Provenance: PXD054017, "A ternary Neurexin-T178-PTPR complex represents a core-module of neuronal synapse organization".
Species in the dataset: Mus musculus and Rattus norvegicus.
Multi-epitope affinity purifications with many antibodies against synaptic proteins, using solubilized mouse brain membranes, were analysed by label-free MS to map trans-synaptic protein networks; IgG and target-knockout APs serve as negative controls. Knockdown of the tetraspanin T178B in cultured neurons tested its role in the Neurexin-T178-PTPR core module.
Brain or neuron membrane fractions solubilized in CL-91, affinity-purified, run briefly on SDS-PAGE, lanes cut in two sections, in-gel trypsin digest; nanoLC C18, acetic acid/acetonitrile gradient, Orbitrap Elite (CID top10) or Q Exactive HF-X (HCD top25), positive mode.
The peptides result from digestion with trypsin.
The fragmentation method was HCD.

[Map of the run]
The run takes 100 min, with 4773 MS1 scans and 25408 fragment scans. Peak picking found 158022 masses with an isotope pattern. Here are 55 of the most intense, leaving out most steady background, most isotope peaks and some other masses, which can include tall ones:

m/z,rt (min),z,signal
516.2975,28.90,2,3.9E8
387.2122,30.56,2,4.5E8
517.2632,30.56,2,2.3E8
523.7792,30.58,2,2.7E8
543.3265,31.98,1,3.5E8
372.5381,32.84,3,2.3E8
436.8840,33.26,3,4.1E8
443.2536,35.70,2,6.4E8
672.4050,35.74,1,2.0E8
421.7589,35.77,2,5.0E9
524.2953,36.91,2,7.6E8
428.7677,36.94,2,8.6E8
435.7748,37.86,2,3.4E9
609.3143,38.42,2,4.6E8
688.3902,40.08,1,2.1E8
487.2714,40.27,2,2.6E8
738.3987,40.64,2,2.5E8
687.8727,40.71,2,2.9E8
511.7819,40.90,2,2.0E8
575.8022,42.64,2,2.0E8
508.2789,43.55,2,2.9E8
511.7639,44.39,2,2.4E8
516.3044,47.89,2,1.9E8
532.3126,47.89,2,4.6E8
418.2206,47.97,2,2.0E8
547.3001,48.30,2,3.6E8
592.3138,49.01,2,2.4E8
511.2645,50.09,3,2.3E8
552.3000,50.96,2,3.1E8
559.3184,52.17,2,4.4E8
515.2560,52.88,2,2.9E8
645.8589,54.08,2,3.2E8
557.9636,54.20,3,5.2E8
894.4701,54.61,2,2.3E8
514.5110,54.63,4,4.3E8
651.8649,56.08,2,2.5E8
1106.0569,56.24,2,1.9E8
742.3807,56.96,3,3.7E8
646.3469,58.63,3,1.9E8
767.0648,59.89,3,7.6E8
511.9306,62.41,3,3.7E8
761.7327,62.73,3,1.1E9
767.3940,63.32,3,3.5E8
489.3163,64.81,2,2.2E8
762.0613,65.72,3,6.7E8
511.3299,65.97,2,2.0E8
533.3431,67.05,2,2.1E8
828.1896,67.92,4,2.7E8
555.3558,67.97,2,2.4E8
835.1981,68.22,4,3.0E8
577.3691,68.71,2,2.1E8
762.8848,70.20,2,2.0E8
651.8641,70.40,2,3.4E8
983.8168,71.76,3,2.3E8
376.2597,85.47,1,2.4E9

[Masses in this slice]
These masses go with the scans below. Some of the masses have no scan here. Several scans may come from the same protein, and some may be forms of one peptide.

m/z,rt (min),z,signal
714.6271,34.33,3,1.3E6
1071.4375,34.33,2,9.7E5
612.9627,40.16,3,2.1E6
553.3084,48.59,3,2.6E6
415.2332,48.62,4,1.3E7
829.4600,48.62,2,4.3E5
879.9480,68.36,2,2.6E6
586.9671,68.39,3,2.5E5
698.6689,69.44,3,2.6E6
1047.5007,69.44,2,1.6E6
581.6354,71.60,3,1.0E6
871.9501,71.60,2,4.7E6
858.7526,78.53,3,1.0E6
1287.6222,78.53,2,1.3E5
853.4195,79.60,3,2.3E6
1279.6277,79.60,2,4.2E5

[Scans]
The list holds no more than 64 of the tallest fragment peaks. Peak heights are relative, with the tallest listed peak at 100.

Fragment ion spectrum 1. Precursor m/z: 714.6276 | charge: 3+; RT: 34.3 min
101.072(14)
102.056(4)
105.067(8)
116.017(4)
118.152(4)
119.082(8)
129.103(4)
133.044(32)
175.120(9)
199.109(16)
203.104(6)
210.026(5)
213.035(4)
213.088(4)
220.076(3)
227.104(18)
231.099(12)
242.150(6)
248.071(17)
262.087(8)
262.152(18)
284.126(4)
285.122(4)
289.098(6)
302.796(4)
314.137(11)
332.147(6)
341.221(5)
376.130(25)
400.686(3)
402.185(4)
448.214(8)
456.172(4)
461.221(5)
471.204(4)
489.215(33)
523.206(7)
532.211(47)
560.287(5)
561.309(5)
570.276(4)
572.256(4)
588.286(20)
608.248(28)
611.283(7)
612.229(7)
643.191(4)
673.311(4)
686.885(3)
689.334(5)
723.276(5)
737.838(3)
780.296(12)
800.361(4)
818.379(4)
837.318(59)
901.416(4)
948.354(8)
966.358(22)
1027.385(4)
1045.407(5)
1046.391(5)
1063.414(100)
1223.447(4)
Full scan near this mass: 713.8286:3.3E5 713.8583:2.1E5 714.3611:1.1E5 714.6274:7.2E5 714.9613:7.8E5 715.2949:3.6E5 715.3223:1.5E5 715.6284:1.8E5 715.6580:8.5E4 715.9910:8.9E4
Match: SC(+57.02)QLVTETC(+57.02)PEGGDC(+57.02)GESR - 0.99
Protein: Astrotactin-1 (Astn1, Q61137, Mus musculus)
Fragment assignments: imm(Q) at 101.072, imm(E) at 102.056, imm(C(cam)) at 133.044, y_1 at 175.120, int PE-CO at 199.109, int TE-CO at 203.104, int TE-H2O at 213.088, a_2 at 220.076, int PE at 227.104, int TE at 231.099, int QL at 242.150, b_2 at 248.071, int TC(+57.02) at 262.087, y_2 at 262.152, int PEG at 284.126, int C(+57.02)Q at 289.098, int TET-H2O at 314.137, int TET at 332.147, int QLV at 341.221, b_3 at 376.130, int C(+57.02)QL at 402.185, y_4 at 448.214, int PEGGD at 456.172, a_4 at 461.221, b_4-H2O at 471.204, b_4 at 489.215, y_10-H2O++ at 523.206, y_10++ at 532.211, a_5 at 560.287, b_5-H2O at 570.276, b_5 at 588.286, y_5 at 608.248, y_11++ at 612.229, b_6 at 689.334, y_6 at 723.276, y_7 at 780.296, b_7-H2O at 800.361, b_7 at 818.379, y_8 at 837.318, b_8-H2O at 901.416, y_9-H2O at 948.354, y_9 at 966.358, y_10-H2O at 1045.407, y_10-NH3 at 1046.391, y_10 at 1063.414, y_11 at 1223.447

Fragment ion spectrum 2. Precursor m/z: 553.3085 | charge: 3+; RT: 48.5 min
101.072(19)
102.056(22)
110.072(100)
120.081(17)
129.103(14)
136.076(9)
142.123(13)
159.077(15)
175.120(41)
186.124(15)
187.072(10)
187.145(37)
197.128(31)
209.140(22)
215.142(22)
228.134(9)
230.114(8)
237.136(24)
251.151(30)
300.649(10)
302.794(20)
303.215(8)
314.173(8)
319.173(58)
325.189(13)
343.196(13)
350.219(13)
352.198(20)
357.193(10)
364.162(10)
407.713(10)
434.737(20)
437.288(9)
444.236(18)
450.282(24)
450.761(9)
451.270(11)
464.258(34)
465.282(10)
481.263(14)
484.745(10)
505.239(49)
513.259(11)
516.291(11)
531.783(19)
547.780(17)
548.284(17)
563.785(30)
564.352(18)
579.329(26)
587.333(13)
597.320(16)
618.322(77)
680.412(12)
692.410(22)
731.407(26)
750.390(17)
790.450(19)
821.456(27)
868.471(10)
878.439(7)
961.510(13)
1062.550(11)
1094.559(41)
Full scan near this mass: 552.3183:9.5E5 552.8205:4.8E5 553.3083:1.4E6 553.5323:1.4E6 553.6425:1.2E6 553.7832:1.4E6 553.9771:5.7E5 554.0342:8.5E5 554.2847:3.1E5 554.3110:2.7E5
Match: ITLHVPEHLIADGSR - 0.99
Protein: Astrotactin-1 (Astn1, Q61137, Mus musculus)
Fragment assignments: imm(E) at 102.056, imm(H) at 110.072, int AD-CO at 159.077, y_1 at 175.120, int AD at 187.072, a_2 at 187.145, b_2-H2O at 197.128, int HV-CO at 209.140, b_2 at 215.142, int HV at 237.136, int LH at 251.151, y_3 at 319.173, int LHV at 350.219, int TLH at 352.198, int PEH at 364.162, y_8++ at 434.737, a_4 at 437.288, y_12+++ at 444.236, int TLHV at 451.270, b_8++ at 464.258, b_4 at 465.282, y_5 at 505.239, y_10++ at 547.780, y_10++ 13C at 548.284, b_5 at 564.352, y_11++ at 597.320, y_6 at 618.322, y_7 at 731.407, b_7 at 790.450, y_8 at 868.471, y_10 at 1094.559
Likely co-fragmented peptide: LTQIETGENVTGM(+15.99)ELEFKR/4 at m/z 553.53, with y_2 at 303.215, b_3 at 343.196, y_3 at 450.282, y_4 at 579.329, y_5 at 692.410, y_6 at 821.456

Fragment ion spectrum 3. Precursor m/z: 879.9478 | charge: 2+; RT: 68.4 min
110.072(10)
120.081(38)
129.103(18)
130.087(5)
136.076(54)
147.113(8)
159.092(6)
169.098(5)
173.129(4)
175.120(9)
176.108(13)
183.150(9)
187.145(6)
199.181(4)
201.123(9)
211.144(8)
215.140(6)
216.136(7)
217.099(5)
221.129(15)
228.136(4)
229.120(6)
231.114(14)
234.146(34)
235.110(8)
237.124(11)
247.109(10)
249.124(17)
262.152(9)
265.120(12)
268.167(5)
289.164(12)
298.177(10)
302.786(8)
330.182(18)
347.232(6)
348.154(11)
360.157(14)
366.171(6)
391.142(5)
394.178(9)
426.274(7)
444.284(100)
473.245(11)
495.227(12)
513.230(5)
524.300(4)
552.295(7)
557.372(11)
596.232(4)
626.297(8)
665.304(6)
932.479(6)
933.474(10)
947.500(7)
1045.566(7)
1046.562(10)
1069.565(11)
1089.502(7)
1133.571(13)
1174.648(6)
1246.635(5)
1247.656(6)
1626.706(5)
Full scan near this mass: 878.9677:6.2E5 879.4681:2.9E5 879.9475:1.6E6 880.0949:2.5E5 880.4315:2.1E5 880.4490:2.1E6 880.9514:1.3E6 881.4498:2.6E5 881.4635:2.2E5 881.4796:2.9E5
Match: FTYTLGEGM(+15.99)WLPLSK - 0.99
Protein: Astrotactin-1 (Astn1, Q61137, Mus musculus)
Fragment assignments: imm(F) at 120.081, y_1-H2O at 129.103, y_1-NH3 at 130.087, imm(Y) at 136.076, y_1 at 147.113, imm(W) at 159.092, int LS-CO at 173.129, int LP-CO at 183.150, int TL-CO at 187.145, int LS at 201.123, int LP at 211.144, int TL at 215.140, y_2-H2O at 216.136, a_2 at 221.129, b_2-H2O at 231.114, y_2 at 234.146, int TY-CO at 237.124, int TY-H2O at 247.109, b_2 at 249.124, int TY at 265.120, int PLS at 298.177, y_3 at 347.232, int GM(+15.99)W at 391.142, b_3-H2O at 394.178, y_4-H2O at 426.274, y_4 at 444.284, b_4-H2O at 495.227, b_4 at 513.230, y_5 at 557.372, y_8 at 947.500, y_10-CH4SO at 1069.565, y_10 at 1133.571, y_11 at 1246.635

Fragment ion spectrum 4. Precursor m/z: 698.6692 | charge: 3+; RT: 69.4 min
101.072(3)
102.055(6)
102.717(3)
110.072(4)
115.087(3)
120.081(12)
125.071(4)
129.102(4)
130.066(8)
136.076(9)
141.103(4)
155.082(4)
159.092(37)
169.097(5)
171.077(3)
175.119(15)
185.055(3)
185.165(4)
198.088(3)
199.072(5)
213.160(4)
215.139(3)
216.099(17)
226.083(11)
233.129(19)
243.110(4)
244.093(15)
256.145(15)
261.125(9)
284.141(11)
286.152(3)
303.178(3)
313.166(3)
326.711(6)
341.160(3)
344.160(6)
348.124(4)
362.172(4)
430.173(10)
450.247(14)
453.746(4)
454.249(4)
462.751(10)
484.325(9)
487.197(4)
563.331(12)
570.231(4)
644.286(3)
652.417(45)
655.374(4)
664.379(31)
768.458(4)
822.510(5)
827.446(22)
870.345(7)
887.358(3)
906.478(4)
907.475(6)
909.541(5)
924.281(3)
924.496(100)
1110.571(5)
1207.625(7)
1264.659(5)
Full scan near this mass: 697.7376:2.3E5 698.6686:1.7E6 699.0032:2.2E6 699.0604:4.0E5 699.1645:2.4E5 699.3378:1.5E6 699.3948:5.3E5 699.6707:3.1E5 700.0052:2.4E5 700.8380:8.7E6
Match: NEWGTNQGPWPYTIFQR - 0.99
Protein: Astrotactin-1 (Astn1, Q61137, Mus musculus)
Fragment assignments: imm(Q) at 101.072, imm(E) at 102.055, imm(F) at 120.081, imm(Y) at 136.076, int GP at 155.082, imm(W) at 159.092, y_1 at 175.119, int TI at 215.139, a_2 at 216.099, b_2-H2O at 226.083, int PY-CO at 233.129, int NQ at 243.110, b_2 at 244.093, int PW-CO at 256.145, int PY at 261.125, int PW at 284.141, y_2-NH3 at 286.152, y_2 at 303.178, int GPW at 341.160, int TNQ at 344.160, int PYT at 362.172, b_3 at 430.173, y_3 at 450.247, y_7-H2O++ at 453.746, y_7-H2O++ 13C at 454.249, y_7++ at 462.751, b_4 at 487.197, y_4 at 563.331, b_5-H2O at 570.231, y_5 at 664.379, y_6 at 827.446, b_8-NH3 at 870.345, b_8 at 887.358, y_7-H2O at 906.478, y_7-NH3 at 907.475, y_7 at 924.496, y_8 at 1110.571, y_9 at 1207.625, y_10 at 1264.659

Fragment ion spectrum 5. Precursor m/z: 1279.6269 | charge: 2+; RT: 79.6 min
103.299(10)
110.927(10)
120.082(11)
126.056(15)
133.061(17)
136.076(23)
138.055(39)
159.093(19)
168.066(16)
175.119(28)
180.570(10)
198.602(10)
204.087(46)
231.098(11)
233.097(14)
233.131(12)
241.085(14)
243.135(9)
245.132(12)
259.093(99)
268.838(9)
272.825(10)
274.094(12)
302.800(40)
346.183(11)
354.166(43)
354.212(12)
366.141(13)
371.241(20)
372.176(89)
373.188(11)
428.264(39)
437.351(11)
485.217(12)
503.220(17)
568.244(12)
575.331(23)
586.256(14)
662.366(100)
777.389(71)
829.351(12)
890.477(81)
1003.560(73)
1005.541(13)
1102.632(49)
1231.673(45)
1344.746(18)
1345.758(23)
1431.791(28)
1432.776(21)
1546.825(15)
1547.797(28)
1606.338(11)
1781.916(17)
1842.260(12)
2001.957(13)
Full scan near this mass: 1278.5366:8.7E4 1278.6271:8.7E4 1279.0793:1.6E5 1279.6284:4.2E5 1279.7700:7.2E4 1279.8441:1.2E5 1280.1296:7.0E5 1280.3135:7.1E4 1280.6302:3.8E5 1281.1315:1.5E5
Match: EELMTSSSFDSLEVLLDSFGPVR - 0.99
Protein: Astrotactin-1 (Astn1, Q61137, Mus musculus)
Fragment assignments: imm(F) at 120.082, y_1 at 175.119, a_2 at 231.098, int MT at 233.097, b_2-H2O at 241.085, int EL at 243.135, int LM at 245.132, b_2 at 259.093, int LMT at 346.183, b_3-H2O at 354.166, y_3-NH3 at 354.212, y_3 at 371.241, b_3 at 372.176, y_4 at 428.264, b_4 at 503.220, y_5 at 575.331, b_5-H2O at 586.256, y_6 at 662.366, y_7 at 777.389, y_8 at 890.477, y_9 at 1003.560, y_10 at 1102.632, y_11 at 1231.673, y_12 at 1344.746, y_12 13C at 1345.758, y_13 at 1431.791, y_14 at 1546.825

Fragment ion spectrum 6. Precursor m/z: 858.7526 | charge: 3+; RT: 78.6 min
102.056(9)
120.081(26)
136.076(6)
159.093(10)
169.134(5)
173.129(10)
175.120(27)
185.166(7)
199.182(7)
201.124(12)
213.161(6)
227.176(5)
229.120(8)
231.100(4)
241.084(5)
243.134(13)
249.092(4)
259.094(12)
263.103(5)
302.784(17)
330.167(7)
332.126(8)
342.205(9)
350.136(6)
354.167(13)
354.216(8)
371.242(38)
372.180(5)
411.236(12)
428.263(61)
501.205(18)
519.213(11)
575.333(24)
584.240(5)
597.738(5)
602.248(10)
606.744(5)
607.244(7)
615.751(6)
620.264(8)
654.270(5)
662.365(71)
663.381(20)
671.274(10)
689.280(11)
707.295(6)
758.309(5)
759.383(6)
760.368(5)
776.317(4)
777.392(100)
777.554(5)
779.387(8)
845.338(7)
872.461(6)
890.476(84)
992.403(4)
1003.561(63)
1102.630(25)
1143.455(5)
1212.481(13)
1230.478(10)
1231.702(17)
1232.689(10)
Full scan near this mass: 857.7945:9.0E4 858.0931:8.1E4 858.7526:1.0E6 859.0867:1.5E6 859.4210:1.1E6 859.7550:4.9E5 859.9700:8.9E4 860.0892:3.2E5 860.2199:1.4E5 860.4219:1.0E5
Relative to scan 5, the neutral mass is about 16.00 Da heavier. Shared peaks include that scan's y_3, y_4, y_5, y_6, y_7, y_8, y_9 and y_10. Shifted by that mass: scan 5's b_4 to 519.213.
Match: EELM(+15.99)TSSSFDSLEVLLDSFGPVR - 0.99
Protein: Astrotactin-1 (Astn1, Q61137, Mus musculus)
Fragment assignments: a_1 at 102.056, imm(F) at 120.081, int SL-CO at 173.129, y_1 at 175.120, int VL-CO at 185.166, int LL-CO at 199.182, int SL at 201.124, int VL at 213.161, int LL at 227.176, int EV at 229.120, a_2 at 231.100, b_2-H2O at 241.084, int EL at 243.134, int M(+15.99)T at 249.092, b_2 at 259.094, int FD at 263.103, int SLE at 330.167, int SFD-H2O at 332.126, int LEV at 342.205, int SFD at 350.136, b_3-H2O at 354.167, y_3-NH3 at 354.216, y_3 at 371.242, b_3 at 372.180, y_4-NH3 at 411.236, y_4 at 428.263, b_4-H2O at 501.205, b_4 at 519.213, y_5 at 575.333, b_5-H2O at 602.248, b_5 at 620.264, y_6 at 662.365, b_6-H2O at 689.280, b_6 at 707.295, y_7-H2O at 759.383, y_7-NH3 at 760.368, b_7-H2O at 776.317, y_7 at 777.392, y_8-H2O at 872.461, y_8 at 890.476, y_9 at 1003.561, y_10 at 1102.630, b_10 at 1143.455, b_11-H2O at 1212.481, b_11 at 1230.478

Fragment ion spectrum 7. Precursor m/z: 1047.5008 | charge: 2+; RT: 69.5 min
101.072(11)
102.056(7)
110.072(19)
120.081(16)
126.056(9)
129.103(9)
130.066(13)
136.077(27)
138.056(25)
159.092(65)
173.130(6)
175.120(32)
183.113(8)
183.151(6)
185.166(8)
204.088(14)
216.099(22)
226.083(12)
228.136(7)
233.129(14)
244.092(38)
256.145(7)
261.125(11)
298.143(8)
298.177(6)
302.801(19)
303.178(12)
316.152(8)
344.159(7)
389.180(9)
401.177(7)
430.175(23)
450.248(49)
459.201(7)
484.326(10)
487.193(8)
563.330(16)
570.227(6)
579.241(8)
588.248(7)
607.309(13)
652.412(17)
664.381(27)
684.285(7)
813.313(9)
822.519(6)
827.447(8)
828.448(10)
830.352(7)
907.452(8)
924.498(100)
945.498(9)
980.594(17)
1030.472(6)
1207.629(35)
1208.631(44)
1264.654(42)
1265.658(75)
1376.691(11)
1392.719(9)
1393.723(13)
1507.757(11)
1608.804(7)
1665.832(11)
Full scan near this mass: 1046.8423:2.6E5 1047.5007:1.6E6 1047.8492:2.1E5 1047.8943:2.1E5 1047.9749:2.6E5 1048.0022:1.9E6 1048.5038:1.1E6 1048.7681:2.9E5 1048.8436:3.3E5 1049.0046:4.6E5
Same neutral mass as scan 4, in a different charge state and at about the same time. Recurring here: that scan's y_2, y_3, y_4, y_5, y_6, y_7, y_9 and y_10.
Match: NEWGTNQGPWPYTIFQR - 0.99
Protein: Astrotactin-1 (Astn1, Q61137, Mus musculus)
Fragment assignments: imm(Q) at 101.072, imm(E) at 102.056, imm(F) at 120.081, imm(Y) at 136.077, imm(W) at 159.092, y_1 at 175.120, a_2 at 216.099, b_2-H2O at 226.083, int PY-CO at 233.129, b_2 at 244.092, int PY at 261.125, y_2 at 303.178, int TNQ at 344.159, int GTNQ at 401.177, b_3 at 430.175, y_3 at 450.248, a_4 at 459.201, b_4 at 487.193, y_4 at 563.330, b_5-H2O at 570.227, b_5 at 588.248, y_5 at 664.381, b_6-H2O at 684.285, b_7-NH3 at 813.313, y_6 at 827.447, b_7 at 830.352, y_7 at 924.498, y_9 at 1207.629, y_9 13C at 1208.631, y_10 at 1264.654, y_11 at 1392.719, y_11 13C at 1393.723

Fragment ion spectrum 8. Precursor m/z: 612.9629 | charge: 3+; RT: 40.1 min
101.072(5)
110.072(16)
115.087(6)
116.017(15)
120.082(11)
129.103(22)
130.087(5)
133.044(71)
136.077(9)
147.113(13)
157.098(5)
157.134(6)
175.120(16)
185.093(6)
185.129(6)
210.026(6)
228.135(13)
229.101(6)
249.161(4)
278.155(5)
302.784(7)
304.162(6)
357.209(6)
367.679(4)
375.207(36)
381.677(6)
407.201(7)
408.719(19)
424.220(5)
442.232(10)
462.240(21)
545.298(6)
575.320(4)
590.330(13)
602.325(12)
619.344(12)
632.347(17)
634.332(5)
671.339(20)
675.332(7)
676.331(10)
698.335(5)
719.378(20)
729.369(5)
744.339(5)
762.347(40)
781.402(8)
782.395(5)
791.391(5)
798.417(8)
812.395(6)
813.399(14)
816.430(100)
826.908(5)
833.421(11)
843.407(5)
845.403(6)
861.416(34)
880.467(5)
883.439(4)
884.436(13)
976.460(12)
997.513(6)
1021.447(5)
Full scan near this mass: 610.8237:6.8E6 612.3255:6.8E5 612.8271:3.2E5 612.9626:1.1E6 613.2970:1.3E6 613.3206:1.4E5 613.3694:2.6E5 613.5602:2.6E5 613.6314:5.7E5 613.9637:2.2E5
Match: KLDSTGC(+57.02)VC(+57.02)PSGLSPMK - 0.99
Protein: Astrotactin-1 (Astn1, Q61137, Mus musculus)
Fragment assignments: y_1-H2O at 129.103, y_1-NH3 at 130.087, imm(C(cam)) at 133.044, y_1 at 147.113, int PS-CO at 157.098, int PS at 185.093, int PM at 229.101, y_2 at 278.155, b_3 at 357.209, y_3 at 375.207, b_7++ at 381.677, y_8++ at 408.719, int PSGLS at 442.232, y_4 at 462.240, b_5 at 545.298, y_5 at 575.320, y_6 at 632.347, y_7 at 719.378, b_7-H2O at 744.339, b_7 at 762.347, y_8-H2O at 798.417, y_8 at 816.430, a_8 at 833.421, b_8-H2O at 843.407, b_8 at 861.416, y_9 at 976.460, b_9 at 1021.447

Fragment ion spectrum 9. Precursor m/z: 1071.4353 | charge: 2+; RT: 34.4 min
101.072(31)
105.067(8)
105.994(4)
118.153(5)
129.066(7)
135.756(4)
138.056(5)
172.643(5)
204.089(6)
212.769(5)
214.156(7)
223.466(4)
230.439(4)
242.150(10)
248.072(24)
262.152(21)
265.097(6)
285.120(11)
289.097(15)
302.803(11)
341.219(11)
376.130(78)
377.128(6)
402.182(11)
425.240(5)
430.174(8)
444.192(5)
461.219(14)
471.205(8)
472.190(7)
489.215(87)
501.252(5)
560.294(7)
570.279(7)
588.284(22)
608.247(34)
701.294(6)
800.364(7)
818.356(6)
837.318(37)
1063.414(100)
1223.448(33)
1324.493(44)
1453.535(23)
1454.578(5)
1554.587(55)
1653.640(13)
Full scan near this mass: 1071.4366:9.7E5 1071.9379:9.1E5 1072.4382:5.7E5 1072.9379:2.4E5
Same neutral mass as scan 1, at another charge and at about the same time. The peaks in common include that scan's b_3, b_4, b_5, y_2, y_5, y_8, y_10 and y_11.
Match: SC(+57.02)QLVTETC(+57.02)PEGGDC(+57.02)GESR - 0.99
Protein: Astrotactin-1 (Astn1, Q61137, Mus musculus)
Fragment assignments: imm(Q) at 101.072, int QL-CO at 214.156, int QL at 242.150, b_2 at 248.072, y_2 at 262.152, int C(+57.02)Q at 289.097, int QLV at 341.219, b_3 at 376.130, int C(+57.02)QL at 402.182, a_4 at 461.219, b_4-H2O at 471.205, b_4-NH3 at 472.190, b_4 at 489.215, int C(+57.02)QLV at 501.252, b_5 at 588.284, y_5 at 608.247, b_7-H2O at 800.364, y_8 at 837.318, y_10 at 1063.414, y_11 at 1223.448, y_12 at 1324.493, y_13 at 1453.535, y_14 at 1554.587, y_15 at 1653.640

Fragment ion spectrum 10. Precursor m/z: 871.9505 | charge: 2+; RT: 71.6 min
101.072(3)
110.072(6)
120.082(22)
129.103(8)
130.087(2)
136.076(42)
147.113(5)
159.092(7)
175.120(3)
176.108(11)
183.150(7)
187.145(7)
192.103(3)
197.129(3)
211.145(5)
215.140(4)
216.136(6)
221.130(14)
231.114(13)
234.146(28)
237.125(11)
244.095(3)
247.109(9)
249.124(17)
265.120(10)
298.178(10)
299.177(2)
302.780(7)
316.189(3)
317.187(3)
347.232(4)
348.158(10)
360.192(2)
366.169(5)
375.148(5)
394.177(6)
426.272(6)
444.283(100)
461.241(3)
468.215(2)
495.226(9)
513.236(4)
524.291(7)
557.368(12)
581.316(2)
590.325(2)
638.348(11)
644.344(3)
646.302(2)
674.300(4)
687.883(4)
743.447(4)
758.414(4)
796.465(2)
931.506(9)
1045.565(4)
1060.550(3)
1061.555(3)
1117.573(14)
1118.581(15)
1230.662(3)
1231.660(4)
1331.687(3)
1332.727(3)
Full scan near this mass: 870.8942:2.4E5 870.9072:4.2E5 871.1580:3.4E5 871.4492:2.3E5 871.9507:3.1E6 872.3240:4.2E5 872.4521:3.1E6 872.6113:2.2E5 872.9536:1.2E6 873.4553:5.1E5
Against scan 3, this peptide measures about 15.99 Da lighter. Shared peaks include that scan's b_2, b_4, y_1, y_2, y_3, y_4 and y_5. Moved by the same mass: that scan's y_8 to 931.506, y_10 to 1117.573, y_11 to 1230.662.
Match: FTYTLGEGMWLPLSK - 0.99
Protein: Astrotactin-1 (Astn1, Q61137, Mus musculus)
Fragment assignments: imm(F) at 120.082, y_1-H2O at 129.103, y_1-NH3 at 130.087, imm(Y) at 136.076, y_1 at 147.113, imm(W) at 159.092, int LP-CO at 183.150, int TL-CO at 187.145, int TL-H2O at 197.129, int LP at 211.145, int TL at 215.140, y_2-H2O at 216.136, a_2 at 221.130, b_2-H2O at 231.114, y_2 at 234.146, int TY-CO at 237.125, int GEG at 244.095, int TY-H2O at 247.109, b_2 at 249.124, int TY at 265.120, int PLS at 298.178, y_3 at 347.232, int TYT-H2O at 348.158, int TYT at 366.169, int GMW at 375.148, b_3-H2O at 394.177, y_4-H2O at 426.272, y_4 at 444.283, b_4-H2O at 495.226, b_4 at 513.236, y_5 at 557.368, y_6 at 743.447, y_8 at 931.506, y_9 at 1060.550, y_9 13C at 1061.555, y_10 at 1117.573, y_10 13C at 1118.581, y_11 at 1230.662, y_11 13C at 1231.660

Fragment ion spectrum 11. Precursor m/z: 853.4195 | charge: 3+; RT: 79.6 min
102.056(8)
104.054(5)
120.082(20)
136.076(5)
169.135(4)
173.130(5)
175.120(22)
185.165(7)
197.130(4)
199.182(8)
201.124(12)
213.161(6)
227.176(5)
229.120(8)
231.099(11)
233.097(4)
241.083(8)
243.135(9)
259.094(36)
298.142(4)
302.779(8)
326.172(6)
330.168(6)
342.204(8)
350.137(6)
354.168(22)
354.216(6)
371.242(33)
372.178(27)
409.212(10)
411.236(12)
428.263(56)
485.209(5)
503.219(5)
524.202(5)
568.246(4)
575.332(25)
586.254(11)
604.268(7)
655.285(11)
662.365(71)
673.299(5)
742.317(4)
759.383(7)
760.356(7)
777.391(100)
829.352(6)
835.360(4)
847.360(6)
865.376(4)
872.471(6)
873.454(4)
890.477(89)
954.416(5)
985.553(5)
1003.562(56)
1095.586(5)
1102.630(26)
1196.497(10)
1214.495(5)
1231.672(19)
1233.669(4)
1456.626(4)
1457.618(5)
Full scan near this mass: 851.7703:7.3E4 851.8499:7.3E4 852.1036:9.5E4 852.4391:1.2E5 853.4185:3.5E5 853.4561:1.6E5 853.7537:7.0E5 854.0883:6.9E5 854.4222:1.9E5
The same neutral mass as scan 5, at another charge and at about the same time. Shared peaks include scan 5's y_4, y_5, y_6, y_7, y_8, y_9, y_10 and y_11.
Match: EELMTSSSFDSLEVLLDSFGPVR - 0.99
Protein: Astrotactin-1 (Astn1, Q61137, Mus musculus)
Fragment assignments: a_1 at 102.056, imm(M) at 104.054, imm(F) at 120.082, int PV-CO at 169.135, int SL-CO at 173.130, y_1 at 175.120, int VL-CO at 185.165, int PV at 197.130, int LL-CO at 199.182, int SL at 201.124, int VL at 213.161, int LL at 227.176, int EV at 229.120, a_2 at 231.099, int MT at 233.097, b_2-H2O at 241.083, int EL at 243.135, b_2 at 259.094, int SLE at 330.168, int LEV at 342.204, int SFD at 350.137, b_3-H2O at 354.168, y_3-NH3 at 354.216, y_3 at 371.242, b_3 at 372.178, y_4-NH3 at 411.236, y_4 at 428.263, b_4-H2O at 485.209, b_4 at 503.219, y_5 at 575.332, b_5-H2O at 586.254, b_5 at 604.268, y_6 at 662.365, y_7-H2O at 759.383, y_7 at 777.391, b_8-H2O at 847.360, y_8-H2O at 872.471, y_8-NH3 at 873.454, y_8 at 890.477, y_9-H2O at 985.553, y_9 at 1003.562, y_10 at 1102.630, b_11 at 1214.495, y_11 at 1231.672, b_13 at 1456.626, b_13 13C at 1457.618

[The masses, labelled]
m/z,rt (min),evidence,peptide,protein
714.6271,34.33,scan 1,SC(+57.02)QLVTETC(+57.02)PEGGDC(+57.02)GESR,Astn1
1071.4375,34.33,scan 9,SC(+57.02)QLVTETC(+57.02)PEGGDC(+57.02)GESR,Astn1
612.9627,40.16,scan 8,KLDSTGC(+57.02)VC(+57.02)PSGLSPMK,Astn1
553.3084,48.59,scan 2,ITLHVPEHLIADGSR,Astn1
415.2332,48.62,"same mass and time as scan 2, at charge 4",ITLHVPEHLIADGSR,Astn1
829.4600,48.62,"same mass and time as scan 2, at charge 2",ITLHVPEHLIADGSR,Astn1
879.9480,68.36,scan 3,FTYTLGEGM(+15.99)WLPLSK,Astn1
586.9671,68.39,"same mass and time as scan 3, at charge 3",FTYTLGEGM(+15.99)WLPLSK,Astn1
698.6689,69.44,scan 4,NEWGTNQGPWPYTIFQR,Astn1
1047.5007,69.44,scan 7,NEWGTNQGPWPYTIFQR,Astn1
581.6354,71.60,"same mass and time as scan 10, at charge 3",FTYTLGEGMWLPLSK,Astn1
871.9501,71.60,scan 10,FTYTLGEGMWLPLSK,Astn1
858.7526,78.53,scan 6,EELM(+15.99)TSSSFDSLEVLLDSFGPVR,Astn1
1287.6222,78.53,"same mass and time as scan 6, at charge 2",EELM(+15.99)TSSSFDSLEVLLDSFGPVR,Astn1
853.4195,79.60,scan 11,EELMTSSSFDSLEVLLDSFGPVR,Astn1
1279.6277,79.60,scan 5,EELMTSSSFDSLEVLLDSFGPVR,Astn1

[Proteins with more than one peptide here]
- Scans 1, 2, 3, 4, 5, 6, 7, 8, 9, 10 and 11: 6 peptides of Astrotactin-1 (Astn1, Q61137, Mus musculus). These scans cover residues 412-426, 509-525, 542-556, 588-610, 630-646 and 706-724 of its 1302 residues.